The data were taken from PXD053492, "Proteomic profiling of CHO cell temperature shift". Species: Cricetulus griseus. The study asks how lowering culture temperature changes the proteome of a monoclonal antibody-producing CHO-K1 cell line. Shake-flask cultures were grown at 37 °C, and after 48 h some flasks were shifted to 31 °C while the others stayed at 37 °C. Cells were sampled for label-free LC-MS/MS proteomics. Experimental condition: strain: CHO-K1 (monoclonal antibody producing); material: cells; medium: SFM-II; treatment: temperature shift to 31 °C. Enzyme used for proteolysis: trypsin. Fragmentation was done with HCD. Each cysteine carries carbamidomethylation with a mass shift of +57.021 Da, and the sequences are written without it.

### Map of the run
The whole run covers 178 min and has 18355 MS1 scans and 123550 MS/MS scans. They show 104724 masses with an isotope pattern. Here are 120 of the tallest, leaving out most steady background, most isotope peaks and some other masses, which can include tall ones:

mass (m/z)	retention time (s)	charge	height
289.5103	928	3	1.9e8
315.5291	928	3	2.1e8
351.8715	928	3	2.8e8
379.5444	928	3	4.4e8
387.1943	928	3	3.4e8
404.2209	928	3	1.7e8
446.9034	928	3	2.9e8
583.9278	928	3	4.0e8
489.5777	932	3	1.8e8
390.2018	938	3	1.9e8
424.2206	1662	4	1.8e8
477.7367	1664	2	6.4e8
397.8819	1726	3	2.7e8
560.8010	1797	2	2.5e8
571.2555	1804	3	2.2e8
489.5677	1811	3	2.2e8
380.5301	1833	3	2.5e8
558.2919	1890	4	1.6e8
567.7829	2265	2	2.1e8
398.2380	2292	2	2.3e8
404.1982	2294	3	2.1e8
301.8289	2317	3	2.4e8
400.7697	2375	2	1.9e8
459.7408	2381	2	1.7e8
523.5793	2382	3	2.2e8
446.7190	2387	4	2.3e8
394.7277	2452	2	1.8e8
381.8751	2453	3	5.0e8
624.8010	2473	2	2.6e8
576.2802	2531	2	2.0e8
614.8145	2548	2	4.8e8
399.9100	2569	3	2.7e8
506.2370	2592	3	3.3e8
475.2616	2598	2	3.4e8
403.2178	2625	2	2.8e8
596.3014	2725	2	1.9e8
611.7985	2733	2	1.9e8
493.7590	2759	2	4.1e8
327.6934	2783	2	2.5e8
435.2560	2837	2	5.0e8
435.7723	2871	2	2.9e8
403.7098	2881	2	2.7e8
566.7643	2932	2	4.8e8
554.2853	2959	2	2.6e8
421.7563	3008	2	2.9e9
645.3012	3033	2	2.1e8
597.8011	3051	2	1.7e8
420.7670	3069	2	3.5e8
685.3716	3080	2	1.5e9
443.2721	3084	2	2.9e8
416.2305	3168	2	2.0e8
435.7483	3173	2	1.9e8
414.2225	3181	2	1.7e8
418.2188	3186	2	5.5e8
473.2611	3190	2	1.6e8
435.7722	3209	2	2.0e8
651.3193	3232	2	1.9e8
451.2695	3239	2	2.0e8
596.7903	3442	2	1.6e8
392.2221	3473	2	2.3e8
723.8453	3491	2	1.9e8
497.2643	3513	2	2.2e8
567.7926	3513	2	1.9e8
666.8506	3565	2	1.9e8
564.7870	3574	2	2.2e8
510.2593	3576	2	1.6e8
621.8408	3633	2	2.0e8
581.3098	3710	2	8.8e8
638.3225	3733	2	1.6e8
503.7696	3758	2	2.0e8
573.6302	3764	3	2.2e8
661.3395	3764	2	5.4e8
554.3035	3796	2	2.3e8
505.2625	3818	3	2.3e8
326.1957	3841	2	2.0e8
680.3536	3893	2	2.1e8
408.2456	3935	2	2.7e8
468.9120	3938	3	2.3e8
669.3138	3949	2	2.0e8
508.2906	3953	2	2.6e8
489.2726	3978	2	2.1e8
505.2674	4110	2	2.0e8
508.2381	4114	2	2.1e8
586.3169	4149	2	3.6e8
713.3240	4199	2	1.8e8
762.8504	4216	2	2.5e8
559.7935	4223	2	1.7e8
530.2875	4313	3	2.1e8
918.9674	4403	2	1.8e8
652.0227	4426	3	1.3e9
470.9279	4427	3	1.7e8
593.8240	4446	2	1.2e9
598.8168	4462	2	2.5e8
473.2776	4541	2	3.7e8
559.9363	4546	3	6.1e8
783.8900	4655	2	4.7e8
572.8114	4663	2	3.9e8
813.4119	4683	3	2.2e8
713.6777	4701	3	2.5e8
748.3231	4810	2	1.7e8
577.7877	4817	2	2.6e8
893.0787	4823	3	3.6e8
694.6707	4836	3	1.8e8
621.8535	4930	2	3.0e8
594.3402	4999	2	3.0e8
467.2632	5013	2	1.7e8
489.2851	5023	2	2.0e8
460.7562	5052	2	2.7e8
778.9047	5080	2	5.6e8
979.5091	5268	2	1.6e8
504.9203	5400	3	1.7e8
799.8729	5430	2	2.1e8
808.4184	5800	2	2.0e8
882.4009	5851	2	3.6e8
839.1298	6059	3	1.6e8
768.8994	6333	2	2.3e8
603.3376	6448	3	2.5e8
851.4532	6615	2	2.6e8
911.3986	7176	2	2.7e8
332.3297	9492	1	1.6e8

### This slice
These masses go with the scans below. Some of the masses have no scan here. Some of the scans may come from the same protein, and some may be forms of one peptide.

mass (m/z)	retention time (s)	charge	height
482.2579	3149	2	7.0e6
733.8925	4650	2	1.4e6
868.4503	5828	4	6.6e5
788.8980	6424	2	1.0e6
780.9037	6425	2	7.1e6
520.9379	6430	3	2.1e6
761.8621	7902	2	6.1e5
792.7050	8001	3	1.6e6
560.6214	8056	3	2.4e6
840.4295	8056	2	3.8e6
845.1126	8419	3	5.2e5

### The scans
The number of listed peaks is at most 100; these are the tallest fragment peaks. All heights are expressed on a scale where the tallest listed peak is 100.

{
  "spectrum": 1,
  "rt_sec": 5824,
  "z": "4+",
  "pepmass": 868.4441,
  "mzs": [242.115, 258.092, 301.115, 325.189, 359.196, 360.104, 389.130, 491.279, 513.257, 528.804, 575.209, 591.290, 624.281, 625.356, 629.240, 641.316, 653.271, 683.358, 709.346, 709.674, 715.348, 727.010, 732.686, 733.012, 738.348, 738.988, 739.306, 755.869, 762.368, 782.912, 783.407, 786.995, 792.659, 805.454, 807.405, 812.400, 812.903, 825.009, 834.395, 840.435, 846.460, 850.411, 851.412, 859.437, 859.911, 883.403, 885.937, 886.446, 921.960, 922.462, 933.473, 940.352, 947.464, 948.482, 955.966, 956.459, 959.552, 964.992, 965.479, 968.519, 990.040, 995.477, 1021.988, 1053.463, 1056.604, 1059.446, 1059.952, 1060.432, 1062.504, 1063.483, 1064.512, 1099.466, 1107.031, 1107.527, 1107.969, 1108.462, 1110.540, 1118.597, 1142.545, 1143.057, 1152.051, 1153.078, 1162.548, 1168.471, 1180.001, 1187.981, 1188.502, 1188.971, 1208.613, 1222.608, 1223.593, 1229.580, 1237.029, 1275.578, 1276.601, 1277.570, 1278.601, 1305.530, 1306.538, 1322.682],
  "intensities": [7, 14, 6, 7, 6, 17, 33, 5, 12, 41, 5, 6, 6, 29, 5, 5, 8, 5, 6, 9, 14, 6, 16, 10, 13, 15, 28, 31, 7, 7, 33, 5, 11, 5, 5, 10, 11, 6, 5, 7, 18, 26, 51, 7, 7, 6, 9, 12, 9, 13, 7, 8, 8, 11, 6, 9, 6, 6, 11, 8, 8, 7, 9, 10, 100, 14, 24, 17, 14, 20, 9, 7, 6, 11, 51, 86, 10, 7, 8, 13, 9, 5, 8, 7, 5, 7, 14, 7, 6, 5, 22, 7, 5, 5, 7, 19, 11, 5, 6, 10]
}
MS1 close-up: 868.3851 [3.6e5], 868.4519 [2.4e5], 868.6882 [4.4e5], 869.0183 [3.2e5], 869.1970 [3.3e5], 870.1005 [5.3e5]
Explained peaks: 491.279 = y(5) | 846.460 = y(8) | 959.552 = y(9) | 1056.604 = y(10) | 528.804 = y(10)²⁺ | 755.869 = b(13)²⁺ | 812.400 = b(14)²⁺ | 885.937 = b(15)²⁺ | 1021.988 = b(18)²⁺ | 715.348 = b(19)³⁺ | 956.459 = b(26)³⁺ | 955.966 = b(17)-H2O²⁺ | 1107.031 = b(20)-H2O²⁺ | 1107.527 = b(20)-NH3²⁺ | 1142.545 = b(21)-H2O²⁺ | 325.189 = internal PIN | 812.903 = b(14)²⁺ isotope | 886.446 = b(15)²⁺ isotope | 1143.057 = b(21)-H2O²⁺ isotope
Likeliest peptide: VLKEVEGMTPEHCIFASNTSALPINQIASVSK
Conf.: 90%

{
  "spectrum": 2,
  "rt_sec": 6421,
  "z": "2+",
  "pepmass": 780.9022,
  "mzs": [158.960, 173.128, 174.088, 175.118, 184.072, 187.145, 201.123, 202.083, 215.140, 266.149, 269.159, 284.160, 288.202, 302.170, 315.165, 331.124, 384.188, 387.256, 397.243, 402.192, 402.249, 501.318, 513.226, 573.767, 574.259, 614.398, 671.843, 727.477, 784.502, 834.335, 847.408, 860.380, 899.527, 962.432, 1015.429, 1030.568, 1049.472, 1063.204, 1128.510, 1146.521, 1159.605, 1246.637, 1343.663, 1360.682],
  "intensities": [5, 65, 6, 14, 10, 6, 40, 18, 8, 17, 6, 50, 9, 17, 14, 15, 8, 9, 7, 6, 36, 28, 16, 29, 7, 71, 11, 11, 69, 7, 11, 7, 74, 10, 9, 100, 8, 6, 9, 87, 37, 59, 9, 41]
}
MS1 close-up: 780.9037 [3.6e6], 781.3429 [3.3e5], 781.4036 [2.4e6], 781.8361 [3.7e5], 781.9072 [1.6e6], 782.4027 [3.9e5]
Explained peaks: 175.118 = y(1) | 288.202 = y(2) | 402.249 = y(3) | 501.318 = y(4) | 614.398 = y(5) | 727.477 = y(6) | 784.502 = y(7) | 899.527 = y(8) | 1030.568 = y(9) | 1159.605 = y(10) | 1246.637 = y(11) | 1360.682 = y(12) | 201.123 = b(2) | 315.165 = b(3) | 402.192 = b(4) | 834.335 = b(8) | 1343.663 = y(12)-NH3 | 671.843 = y(12)-H2O²⁺ | 384.188 = b(4)-H2O | 513.226 = b(5)-H2O | 173.128 = a(2) | 174.088 = internal NS-CO | 184.072 = internal NS-H2O | 202.083 = internal NS | 331.124 = internal NSE
Likeliest peptide: SLNSEMDGILVNLR
Conf.: 99%

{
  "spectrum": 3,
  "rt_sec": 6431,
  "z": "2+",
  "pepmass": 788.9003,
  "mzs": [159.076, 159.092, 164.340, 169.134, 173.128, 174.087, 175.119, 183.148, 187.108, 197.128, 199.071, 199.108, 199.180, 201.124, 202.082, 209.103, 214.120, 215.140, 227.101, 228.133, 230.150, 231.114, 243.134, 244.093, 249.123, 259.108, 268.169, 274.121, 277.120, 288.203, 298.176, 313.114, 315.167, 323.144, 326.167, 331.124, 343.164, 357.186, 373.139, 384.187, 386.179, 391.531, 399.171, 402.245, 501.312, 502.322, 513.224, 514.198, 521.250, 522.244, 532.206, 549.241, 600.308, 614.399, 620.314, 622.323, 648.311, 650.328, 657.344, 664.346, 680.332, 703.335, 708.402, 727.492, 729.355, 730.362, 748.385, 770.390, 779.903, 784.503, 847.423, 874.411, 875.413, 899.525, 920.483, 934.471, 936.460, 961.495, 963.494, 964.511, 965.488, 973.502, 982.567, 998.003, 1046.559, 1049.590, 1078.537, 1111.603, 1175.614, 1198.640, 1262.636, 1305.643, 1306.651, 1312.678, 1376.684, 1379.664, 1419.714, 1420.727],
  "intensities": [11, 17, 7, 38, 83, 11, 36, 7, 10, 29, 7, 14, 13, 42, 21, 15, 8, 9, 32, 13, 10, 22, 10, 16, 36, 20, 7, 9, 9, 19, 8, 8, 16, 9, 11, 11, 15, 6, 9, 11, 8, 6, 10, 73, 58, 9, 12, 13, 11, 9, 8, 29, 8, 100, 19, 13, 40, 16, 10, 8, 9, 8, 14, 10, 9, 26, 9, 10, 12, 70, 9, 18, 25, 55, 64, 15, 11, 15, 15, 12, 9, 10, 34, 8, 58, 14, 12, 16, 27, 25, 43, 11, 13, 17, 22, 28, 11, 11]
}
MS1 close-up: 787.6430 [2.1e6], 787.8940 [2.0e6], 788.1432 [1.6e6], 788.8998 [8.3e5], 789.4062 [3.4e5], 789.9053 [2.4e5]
Compared with scan 2, the neutral mass is about 16.00 Da heavier. Shared peaks include that scan's y(1), y(2), y(3), y(4), y(5), y(6), y(7) and y(8). Moved by the same mass: that scan's y(9) to 1046.559, y(10) to 1175.614, y(11) to 1262.636, y(12) to 1376.684.
Explained peaks: 175.119 = y(1) | 288.203 = y(2) | 402.245 = y(3) | 501.312 = y(4) | 614.399 = y(5) | 727.492 = y(6) | 784.503 = y(7) | 899.525 = y(8) | 1046.559 = y(9) | 1175.614 = y(10) | 1262.636 = y(11) | 1376.684 = y(12) | 201.124 = b(2) | 315.167 = b(3) | 982.567 = y(9)-CH4SO | 1111.603 = y(10)-CH4SO | 1198.640 = y(11)-CH4SO | 1312.678 = y(12)-CH4SO | 680.332 = y(12)-NH3²⁺ | 384.187 = b(4)-H2O | 513.224 = b(5)-H2O | 173.128 = a(2) | 779.903 = prec-H2O²⁺ | 313.114 = internal NSE-H2O | 331.124 = internal NSE
Likeliest peptide: SLNSEM[Oxidation]DGILVNLR
Conf.: 99%

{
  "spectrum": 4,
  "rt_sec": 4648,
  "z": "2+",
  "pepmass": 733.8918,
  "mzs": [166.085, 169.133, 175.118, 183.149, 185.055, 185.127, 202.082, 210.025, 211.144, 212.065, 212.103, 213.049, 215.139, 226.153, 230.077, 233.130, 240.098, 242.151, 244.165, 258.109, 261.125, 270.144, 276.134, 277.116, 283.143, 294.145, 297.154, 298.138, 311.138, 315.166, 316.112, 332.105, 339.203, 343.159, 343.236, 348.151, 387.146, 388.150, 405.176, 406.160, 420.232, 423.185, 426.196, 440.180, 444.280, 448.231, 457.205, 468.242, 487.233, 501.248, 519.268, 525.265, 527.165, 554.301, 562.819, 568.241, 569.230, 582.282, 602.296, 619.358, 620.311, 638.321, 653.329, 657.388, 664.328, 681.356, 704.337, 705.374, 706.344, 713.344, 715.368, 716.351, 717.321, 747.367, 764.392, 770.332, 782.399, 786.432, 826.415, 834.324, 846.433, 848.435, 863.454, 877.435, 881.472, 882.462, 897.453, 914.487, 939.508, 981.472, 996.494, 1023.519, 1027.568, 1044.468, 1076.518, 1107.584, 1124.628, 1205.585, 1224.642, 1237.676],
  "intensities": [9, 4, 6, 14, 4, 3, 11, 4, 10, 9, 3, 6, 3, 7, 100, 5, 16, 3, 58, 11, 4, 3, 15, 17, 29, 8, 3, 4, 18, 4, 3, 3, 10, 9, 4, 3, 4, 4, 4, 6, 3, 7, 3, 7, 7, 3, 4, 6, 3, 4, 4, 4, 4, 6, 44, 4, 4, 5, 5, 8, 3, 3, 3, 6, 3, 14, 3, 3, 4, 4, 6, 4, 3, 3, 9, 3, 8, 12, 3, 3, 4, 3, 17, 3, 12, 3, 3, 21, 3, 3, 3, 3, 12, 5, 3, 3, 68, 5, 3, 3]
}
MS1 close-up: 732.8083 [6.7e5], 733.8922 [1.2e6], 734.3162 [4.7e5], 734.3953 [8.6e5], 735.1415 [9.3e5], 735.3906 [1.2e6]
Explained peaks: 244.165 = y(2) | 343.236 = y(3) | 444.280 = y(4) | 657.388 = y(6) | 786.432 = y(7) | 914.487 = y(8) | 1027.568 = y(9) | 1124.628 = y(10) | 562.819 = y(10)²⁺ | 619.358 = y(11)²⁺ | 230.077 = b(2) | 343.159 = b(3) | 681.356 = b(6) | 1023.519 = b(9) | 226.153 = y(2)-H2O | 897.453 = y(8)-NH3 | 1107.584 = y(10)-NH3 | 554.301 = y(10)-NH3²⁺ | 212.065 = b(2)-H2O | 213.049 = b(2)-NH3 | 423.185 = b(4)-NH3 | 664.328 = b(6)-NH3 | 202.082 = a(2) | 315.166 = a(3) | 183.149 = internal LP-CO | 211.144 = internal LP | 240.098 = internal QE-H2O | 242.151 = internal LQ | 258.109 = internal QE | 339.203 = internal PLQ | 468.242 = internal PLQE | 582.282 = internal PLQEN
Likeliest peptide: DNLPLQENVTVPK
Conf.: 99%

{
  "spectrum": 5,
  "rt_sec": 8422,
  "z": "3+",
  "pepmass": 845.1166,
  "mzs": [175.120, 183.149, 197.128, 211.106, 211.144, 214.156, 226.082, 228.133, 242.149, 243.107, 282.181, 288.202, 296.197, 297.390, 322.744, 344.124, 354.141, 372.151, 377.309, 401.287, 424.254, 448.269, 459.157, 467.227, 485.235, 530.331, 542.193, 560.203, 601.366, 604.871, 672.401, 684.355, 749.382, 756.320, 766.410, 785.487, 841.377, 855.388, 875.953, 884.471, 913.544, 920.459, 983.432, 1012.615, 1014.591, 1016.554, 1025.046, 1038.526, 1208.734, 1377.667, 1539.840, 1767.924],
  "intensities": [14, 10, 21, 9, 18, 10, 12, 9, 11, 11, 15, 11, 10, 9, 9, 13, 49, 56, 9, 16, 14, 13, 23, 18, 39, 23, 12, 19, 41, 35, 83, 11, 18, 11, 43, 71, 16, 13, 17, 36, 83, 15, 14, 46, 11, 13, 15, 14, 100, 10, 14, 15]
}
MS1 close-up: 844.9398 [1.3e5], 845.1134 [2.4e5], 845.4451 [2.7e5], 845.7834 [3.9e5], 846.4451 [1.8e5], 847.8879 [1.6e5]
Explained peaks: 175.120 = y(1) | 288.202 = y(2) | 401.287 = y(3) | 530.331 = y(4) | 601.366 = y(5) | 672.401 = y(6) | 785.487 = y(7) | 913.544 = y(8) | 1012.615 = y(9) | 1208.734 = y(11) | 604.871 = y(11)²⁺ | 1539.840 = y(14) | 1767.924 = y(16) | 884.471 = y(16)²⁺ | 1025.046 = y(19)²⁺ | 372.151 = b(3) | 485.235 = b(4) | 766.410 = b(7) | 448.269 = y(8)-H2O²⁺ | 875.953 = y(16)-NH3²⁺ | 1016.554 = y(19)-NH3²⁺ | 226.082 = b(2)-H2O | 354.141 = b(3)-H2O | 467.227 = b(4)-H2O | 749.382 = b(7)-NH3 | 183.149 = internal LP-CO | 197.128 = internal PV | 211.144 = internal LP | 214.156 = internal QL-CO | 228.133 = internal VQ | 242.149 = internal QL | 243.107 = internal NQ | 282.181 = internal PLA | 296.197 = internal PVV | 424.254 = internal PVVQ | 459.157 = internal PMDD | 560.203 = internal PMDDT
Likeliest peptide: ENQLPLAPMDDTPVVQIAAEILR
Conf.: 99%

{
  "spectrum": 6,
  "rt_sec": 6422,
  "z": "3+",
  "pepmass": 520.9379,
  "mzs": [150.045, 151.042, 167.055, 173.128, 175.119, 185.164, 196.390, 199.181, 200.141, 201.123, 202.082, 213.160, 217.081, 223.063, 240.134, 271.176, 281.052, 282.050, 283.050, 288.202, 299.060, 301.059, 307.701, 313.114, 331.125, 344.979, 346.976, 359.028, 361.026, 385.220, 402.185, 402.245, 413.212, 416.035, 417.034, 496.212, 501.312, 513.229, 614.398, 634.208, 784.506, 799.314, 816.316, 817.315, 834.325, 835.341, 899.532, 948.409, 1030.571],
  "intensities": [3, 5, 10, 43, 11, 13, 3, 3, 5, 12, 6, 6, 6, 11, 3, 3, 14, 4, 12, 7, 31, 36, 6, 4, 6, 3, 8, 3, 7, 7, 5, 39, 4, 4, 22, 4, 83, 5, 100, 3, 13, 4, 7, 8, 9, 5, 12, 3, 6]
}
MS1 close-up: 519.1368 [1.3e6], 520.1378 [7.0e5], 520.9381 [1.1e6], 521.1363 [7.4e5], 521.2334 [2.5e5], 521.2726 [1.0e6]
The same neutral mass as scan 2, at another charge and at about the same time. Shared peaks include scan 2's y(1), y(2), y(3), y(4), y(5), y(7), y(8) and y(9).
Explained peaks: 175.119 = y(1) | 288.202 = y(2) | 402.245 = y(3) | 501.312 = y(4) | 614.398 = y(5) | 307.701 = y(5)²⁺ | 784.506 = y(7) | 899.532 = y(8) | 1030.571 = y(9) | 201.123 = b(2) | 834.325 = b(8) | 271.176 = y(2)-NH3 | 385.220 = y(3)-NH3 | 513.229 = b(5)-H2O | 816.316 = b(8)-H2O | 817.315 = b(8)-NH3 | 173.128 = a(2) | 185.164 = internal LV-CO | 202.082 = internal NS | 213.160 = internal LV | 217.081 = internal SE | 313.114 = internal NSE-H2O | 331.125 = internal NSE
Likeliest peptide: SLNSEMDGILVNLR
Conf.: 99%

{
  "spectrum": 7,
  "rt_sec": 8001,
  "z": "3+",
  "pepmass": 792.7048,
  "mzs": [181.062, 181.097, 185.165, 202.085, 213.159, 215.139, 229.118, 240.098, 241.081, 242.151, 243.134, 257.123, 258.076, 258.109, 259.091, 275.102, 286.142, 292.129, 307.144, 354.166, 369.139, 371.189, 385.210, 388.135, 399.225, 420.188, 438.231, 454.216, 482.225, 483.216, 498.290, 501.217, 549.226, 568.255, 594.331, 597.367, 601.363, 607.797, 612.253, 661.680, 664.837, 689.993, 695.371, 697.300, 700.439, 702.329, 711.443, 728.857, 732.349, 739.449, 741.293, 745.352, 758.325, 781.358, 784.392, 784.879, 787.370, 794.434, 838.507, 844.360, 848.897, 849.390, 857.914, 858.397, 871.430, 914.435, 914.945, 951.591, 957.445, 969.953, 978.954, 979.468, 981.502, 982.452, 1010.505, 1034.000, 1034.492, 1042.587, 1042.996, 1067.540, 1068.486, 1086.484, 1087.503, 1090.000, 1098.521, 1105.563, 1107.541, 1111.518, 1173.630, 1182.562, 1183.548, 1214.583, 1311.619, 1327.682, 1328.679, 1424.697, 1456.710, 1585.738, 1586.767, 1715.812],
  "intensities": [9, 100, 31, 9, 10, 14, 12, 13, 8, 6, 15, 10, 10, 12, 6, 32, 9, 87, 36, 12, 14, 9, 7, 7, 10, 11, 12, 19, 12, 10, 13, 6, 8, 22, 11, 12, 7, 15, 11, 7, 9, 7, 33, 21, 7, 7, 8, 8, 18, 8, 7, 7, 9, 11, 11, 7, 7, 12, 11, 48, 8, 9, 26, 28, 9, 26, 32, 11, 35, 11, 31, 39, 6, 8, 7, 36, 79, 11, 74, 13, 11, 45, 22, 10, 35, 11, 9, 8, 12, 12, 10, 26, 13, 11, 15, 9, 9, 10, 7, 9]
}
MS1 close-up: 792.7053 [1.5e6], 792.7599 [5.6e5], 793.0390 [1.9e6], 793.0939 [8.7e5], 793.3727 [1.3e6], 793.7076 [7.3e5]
Explained peaks: 307.144 = y(2) | 454.216 = y(3) | 568.255 = y(4) | 697.300 = y(5) | 844.360 = y(6) | 957.445 = y(7) | 1086.484 = y(8) | 1214.583 = y(9) | 607.797 = y(9)²⁺ | 1327.682 = y(10) | 1456.710 = y(11) | 728.857 = y(11)²⁺ | 1585.738 = y(12) | 857.914 = y(13)²⁺ | 914.435 = y(14)²⁺ | 978.954 = y(15)²⁺ | 1042.996 = y(16)²⁺ | 292.129 = b(2) | 420.188 = b(3) | 549.226 = b(4) | 1068.486 = y(8)-H2O | 784.392 = y(12)-H2O²⁺ | 784.879 = y(12)-NH3²⁺ | 848.897 = y(13)-H2O²⁺ | 849.390 = y(13)-NH3²⁺ | 969.953 = y(15)-H2O²⁺ | 1034.000 = y(16)-H2O²⁺ | 1034.492 = y(16)-NH3²⁺ | 1098.521 = y(17)-NH3²⁺ | 275.102 = b(2)-NH3 | 215.139 = internal EL-CO | 240.098 = internal QE-H2O | 241.081 = internal EE-H2O | 243.134 = internal EL | 257.123 = internal QQ | 258.109 = internal QE | 259.091 = internal EE | 371.189 = internal QEL | 388.135 = internal EEE | 501.217 = internal ELEE | 914.945 = y(14)²⁺ isotope | 1328.679 = y(10) isotope
Likeliest peptide: YQQELEEEIKELFENFCK
Conf.: 99%
Probable co-eluting peptide: VIEGVVLQLLEDGDTVTGVQYK (3+, m/z 792.42): 213.159 = b(2) | 399.225 = b(4) | 438.231 = y(3) | 498.290 = b(5) | 695.371 = y(6) | 794.434 = y(7) | 838.507 = b(8) | 951.591 = b(9) | 1067.540 = y(10) | 1182.562 = y(11) | 1424.697 = y(13)

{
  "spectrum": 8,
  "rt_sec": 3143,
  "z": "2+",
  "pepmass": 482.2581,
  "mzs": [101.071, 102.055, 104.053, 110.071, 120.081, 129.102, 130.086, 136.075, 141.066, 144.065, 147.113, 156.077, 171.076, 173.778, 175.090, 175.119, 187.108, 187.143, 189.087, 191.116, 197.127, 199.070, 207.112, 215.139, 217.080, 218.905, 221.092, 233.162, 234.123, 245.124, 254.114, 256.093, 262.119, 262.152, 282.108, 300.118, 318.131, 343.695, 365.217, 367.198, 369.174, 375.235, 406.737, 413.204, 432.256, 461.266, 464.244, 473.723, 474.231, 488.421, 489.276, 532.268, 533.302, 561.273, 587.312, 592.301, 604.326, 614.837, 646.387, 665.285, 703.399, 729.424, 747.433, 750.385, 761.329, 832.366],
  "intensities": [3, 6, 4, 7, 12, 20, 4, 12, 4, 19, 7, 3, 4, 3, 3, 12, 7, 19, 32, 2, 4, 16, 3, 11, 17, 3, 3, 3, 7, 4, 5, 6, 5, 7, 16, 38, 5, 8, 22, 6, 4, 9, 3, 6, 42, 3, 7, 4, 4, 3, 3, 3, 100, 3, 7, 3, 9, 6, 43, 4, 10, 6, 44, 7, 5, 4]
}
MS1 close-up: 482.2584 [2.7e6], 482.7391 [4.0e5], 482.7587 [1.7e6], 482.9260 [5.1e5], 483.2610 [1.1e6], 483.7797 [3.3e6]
Explained peaks: 175.119 = y(1) | 262.152 = y(2) | 375.235 = y(3) | 432.256 = y(4) | 533.302 = y(5) | 646.387 = y(6) | 747.433 = y(7) | 217.080 = b(2) | 318.131 = b(3) | 532.268 = b(5) | 245.124 = y(2)-NH3 | 729.424 = y(7)-H2O | 365.217 = y(7)-H2O²⁺ | 199.070 = b(2)-H2O | 300.118 = b(3)-H2O | 413.204 = b(4)-H2O | 189.087 = a(2) | 187.143 = internal TL-CO | 197.127 = internal TL-H2O | 215.139 = internal TL
Likeliest peptide: DTTLTGLSR
Conf.: 99%

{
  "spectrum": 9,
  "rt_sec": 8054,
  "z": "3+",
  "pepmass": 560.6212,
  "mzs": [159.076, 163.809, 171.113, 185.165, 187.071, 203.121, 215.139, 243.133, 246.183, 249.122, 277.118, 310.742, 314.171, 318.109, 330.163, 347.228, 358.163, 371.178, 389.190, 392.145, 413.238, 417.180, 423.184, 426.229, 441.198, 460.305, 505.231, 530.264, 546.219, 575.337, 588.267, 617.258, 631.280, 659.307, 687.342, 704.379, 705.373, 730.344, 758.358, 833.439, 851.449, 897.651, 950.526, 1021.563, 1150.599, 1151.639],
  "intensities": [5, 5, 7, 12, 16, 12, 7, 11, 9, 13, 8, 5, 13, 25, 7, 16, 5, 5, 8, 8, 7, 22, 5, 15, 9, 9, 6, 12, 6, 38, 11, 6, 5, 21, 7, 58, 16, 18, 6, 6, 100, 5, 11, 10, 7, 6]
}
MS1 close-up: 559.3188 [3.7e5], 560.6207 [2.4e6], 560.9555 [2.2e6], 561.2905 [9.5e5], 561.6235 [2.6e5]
Explained peaks: 246.183 = y(2) | 347.228 = y(3) | 575.337 = y(5) | 704.379 = y(6) | 851.449 = y(7) | 426.229 = y(7)²⁺ | 950.526 = y(8) | 1021.563 = y(9) | 1150.599 = y(10) | 187.071 = b(2) | 318.109 = b(3) | 417.180 = b(4) | 530.264 = b(5) | 659.307 = b(6) | 730.344 = b(7) | 833.439 = y(7)-H2O | 159.076 = a(2) | 171.113 = internal AV | 215.139 = internal LT | 243.133 = internal IE | 249.122 = internal FE-CO | 277.118 = internal FE | 314.171 = internal IEA | 330.163 = internal DLT | 358.163 = internal EDL | 392.145 = internal FED | 413.238 = internal VIEA | 505.231 = internal FEDL
Likeliest peptide: ADMVIEAVFEDLTVK
Conf.: 99%

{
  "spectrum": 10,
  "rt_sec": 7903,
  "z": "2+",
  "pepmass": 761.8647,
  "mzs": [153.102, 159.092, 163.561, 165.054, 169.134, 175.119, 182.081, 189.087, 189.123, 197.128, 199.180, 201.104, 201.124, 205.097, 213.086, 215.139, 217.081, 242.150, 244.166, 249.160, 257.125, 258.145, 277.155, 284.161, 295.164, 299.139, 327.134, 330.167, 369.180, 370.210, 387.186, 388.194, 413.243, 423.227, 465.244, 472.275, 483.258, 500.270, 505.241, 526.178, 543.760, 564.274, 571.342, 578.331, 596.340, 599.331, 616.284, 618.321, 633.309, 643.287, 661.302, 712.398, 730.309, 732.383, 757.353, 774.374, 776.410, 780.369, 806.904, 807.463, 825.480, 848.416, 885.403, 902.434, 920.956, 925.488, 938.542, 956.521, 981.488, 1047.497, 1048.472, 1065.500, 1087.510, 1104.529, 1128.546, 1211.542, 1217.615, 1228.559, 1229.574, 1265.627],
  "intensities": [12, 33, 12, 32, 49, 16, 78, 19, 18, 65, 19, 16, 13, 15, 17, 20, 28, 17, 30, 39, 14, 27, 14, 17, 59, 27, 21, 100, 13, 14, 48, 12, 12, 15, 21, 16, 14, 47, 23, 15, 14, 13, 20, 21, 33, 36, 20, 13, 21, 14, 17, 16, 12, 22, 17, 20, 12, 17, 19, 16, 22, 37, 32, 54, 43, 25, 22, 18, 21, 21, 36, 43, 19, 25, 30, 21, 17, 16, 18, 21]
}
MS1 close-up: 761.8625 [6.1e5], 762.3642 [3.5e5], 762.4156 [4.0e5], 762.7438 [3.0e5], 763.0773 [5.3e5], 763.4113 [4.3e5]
Explained peaks: 182.081 = y(1) | 295.164 = y(2) | 205.097 = b(2) | 661.302 = b(7) | 774.374 = b(8) | 902.434 = b(9) | 1065.500 = b(10) | 1228.559 = b(11) | 277.155 = y(2)-H2O | 643.287 = b(7)-H2O | 757.353 = b(8)-NH3 | 885.403 = b(9)-NH3 | 1047.497 = b(10)-H2O | 1048.472 = b(10)-NH3 | 1211.542 = b(11)-NH3
Likeliest peptide: FGIGDGNLQYYLY
Conf.: 99%

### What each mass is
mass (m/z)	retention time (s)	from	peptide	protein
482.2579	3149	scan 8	DTTLTGLSR	Hadha
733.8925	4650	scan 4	DNLPLQENVTVPK	KIF2C
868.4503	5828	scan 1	VLKEVEGMTPEHCIFASNTSALPINQIASVSK	Hadha
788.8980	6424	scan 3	SLNSEM[Oxidation]DGILVNLR	Hadha
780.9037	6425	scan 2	SLNSEMDGILVNLR	Hadha
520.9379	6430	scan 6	SLNSEMDGILVNLR	Hadha
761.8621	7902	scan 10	FGIGDGNLQYYLY	Nmt1
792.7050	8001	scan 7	YQQELEEEIKELFENFCK	Atl3
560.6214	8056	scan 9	ADMVIEAVFEDLTVK	Hadha
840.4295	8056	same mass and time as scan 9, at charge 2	ADMVIEAVFEDLTVK	Hadha
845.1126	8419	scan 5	ENQLPLAPMDDTPVVQIAAEILR	a variant or close relative of Tacc3

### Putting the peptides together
- Scans 1, 2, 3, 6, 8 and 9: 4 peptides of Trifunctional enzyme subunit alpha, mitochondrial (Hadha, G3GXQ3). These scans cover residues 391-399, 441-455, 458-489 and 647-660 of its 763 residues.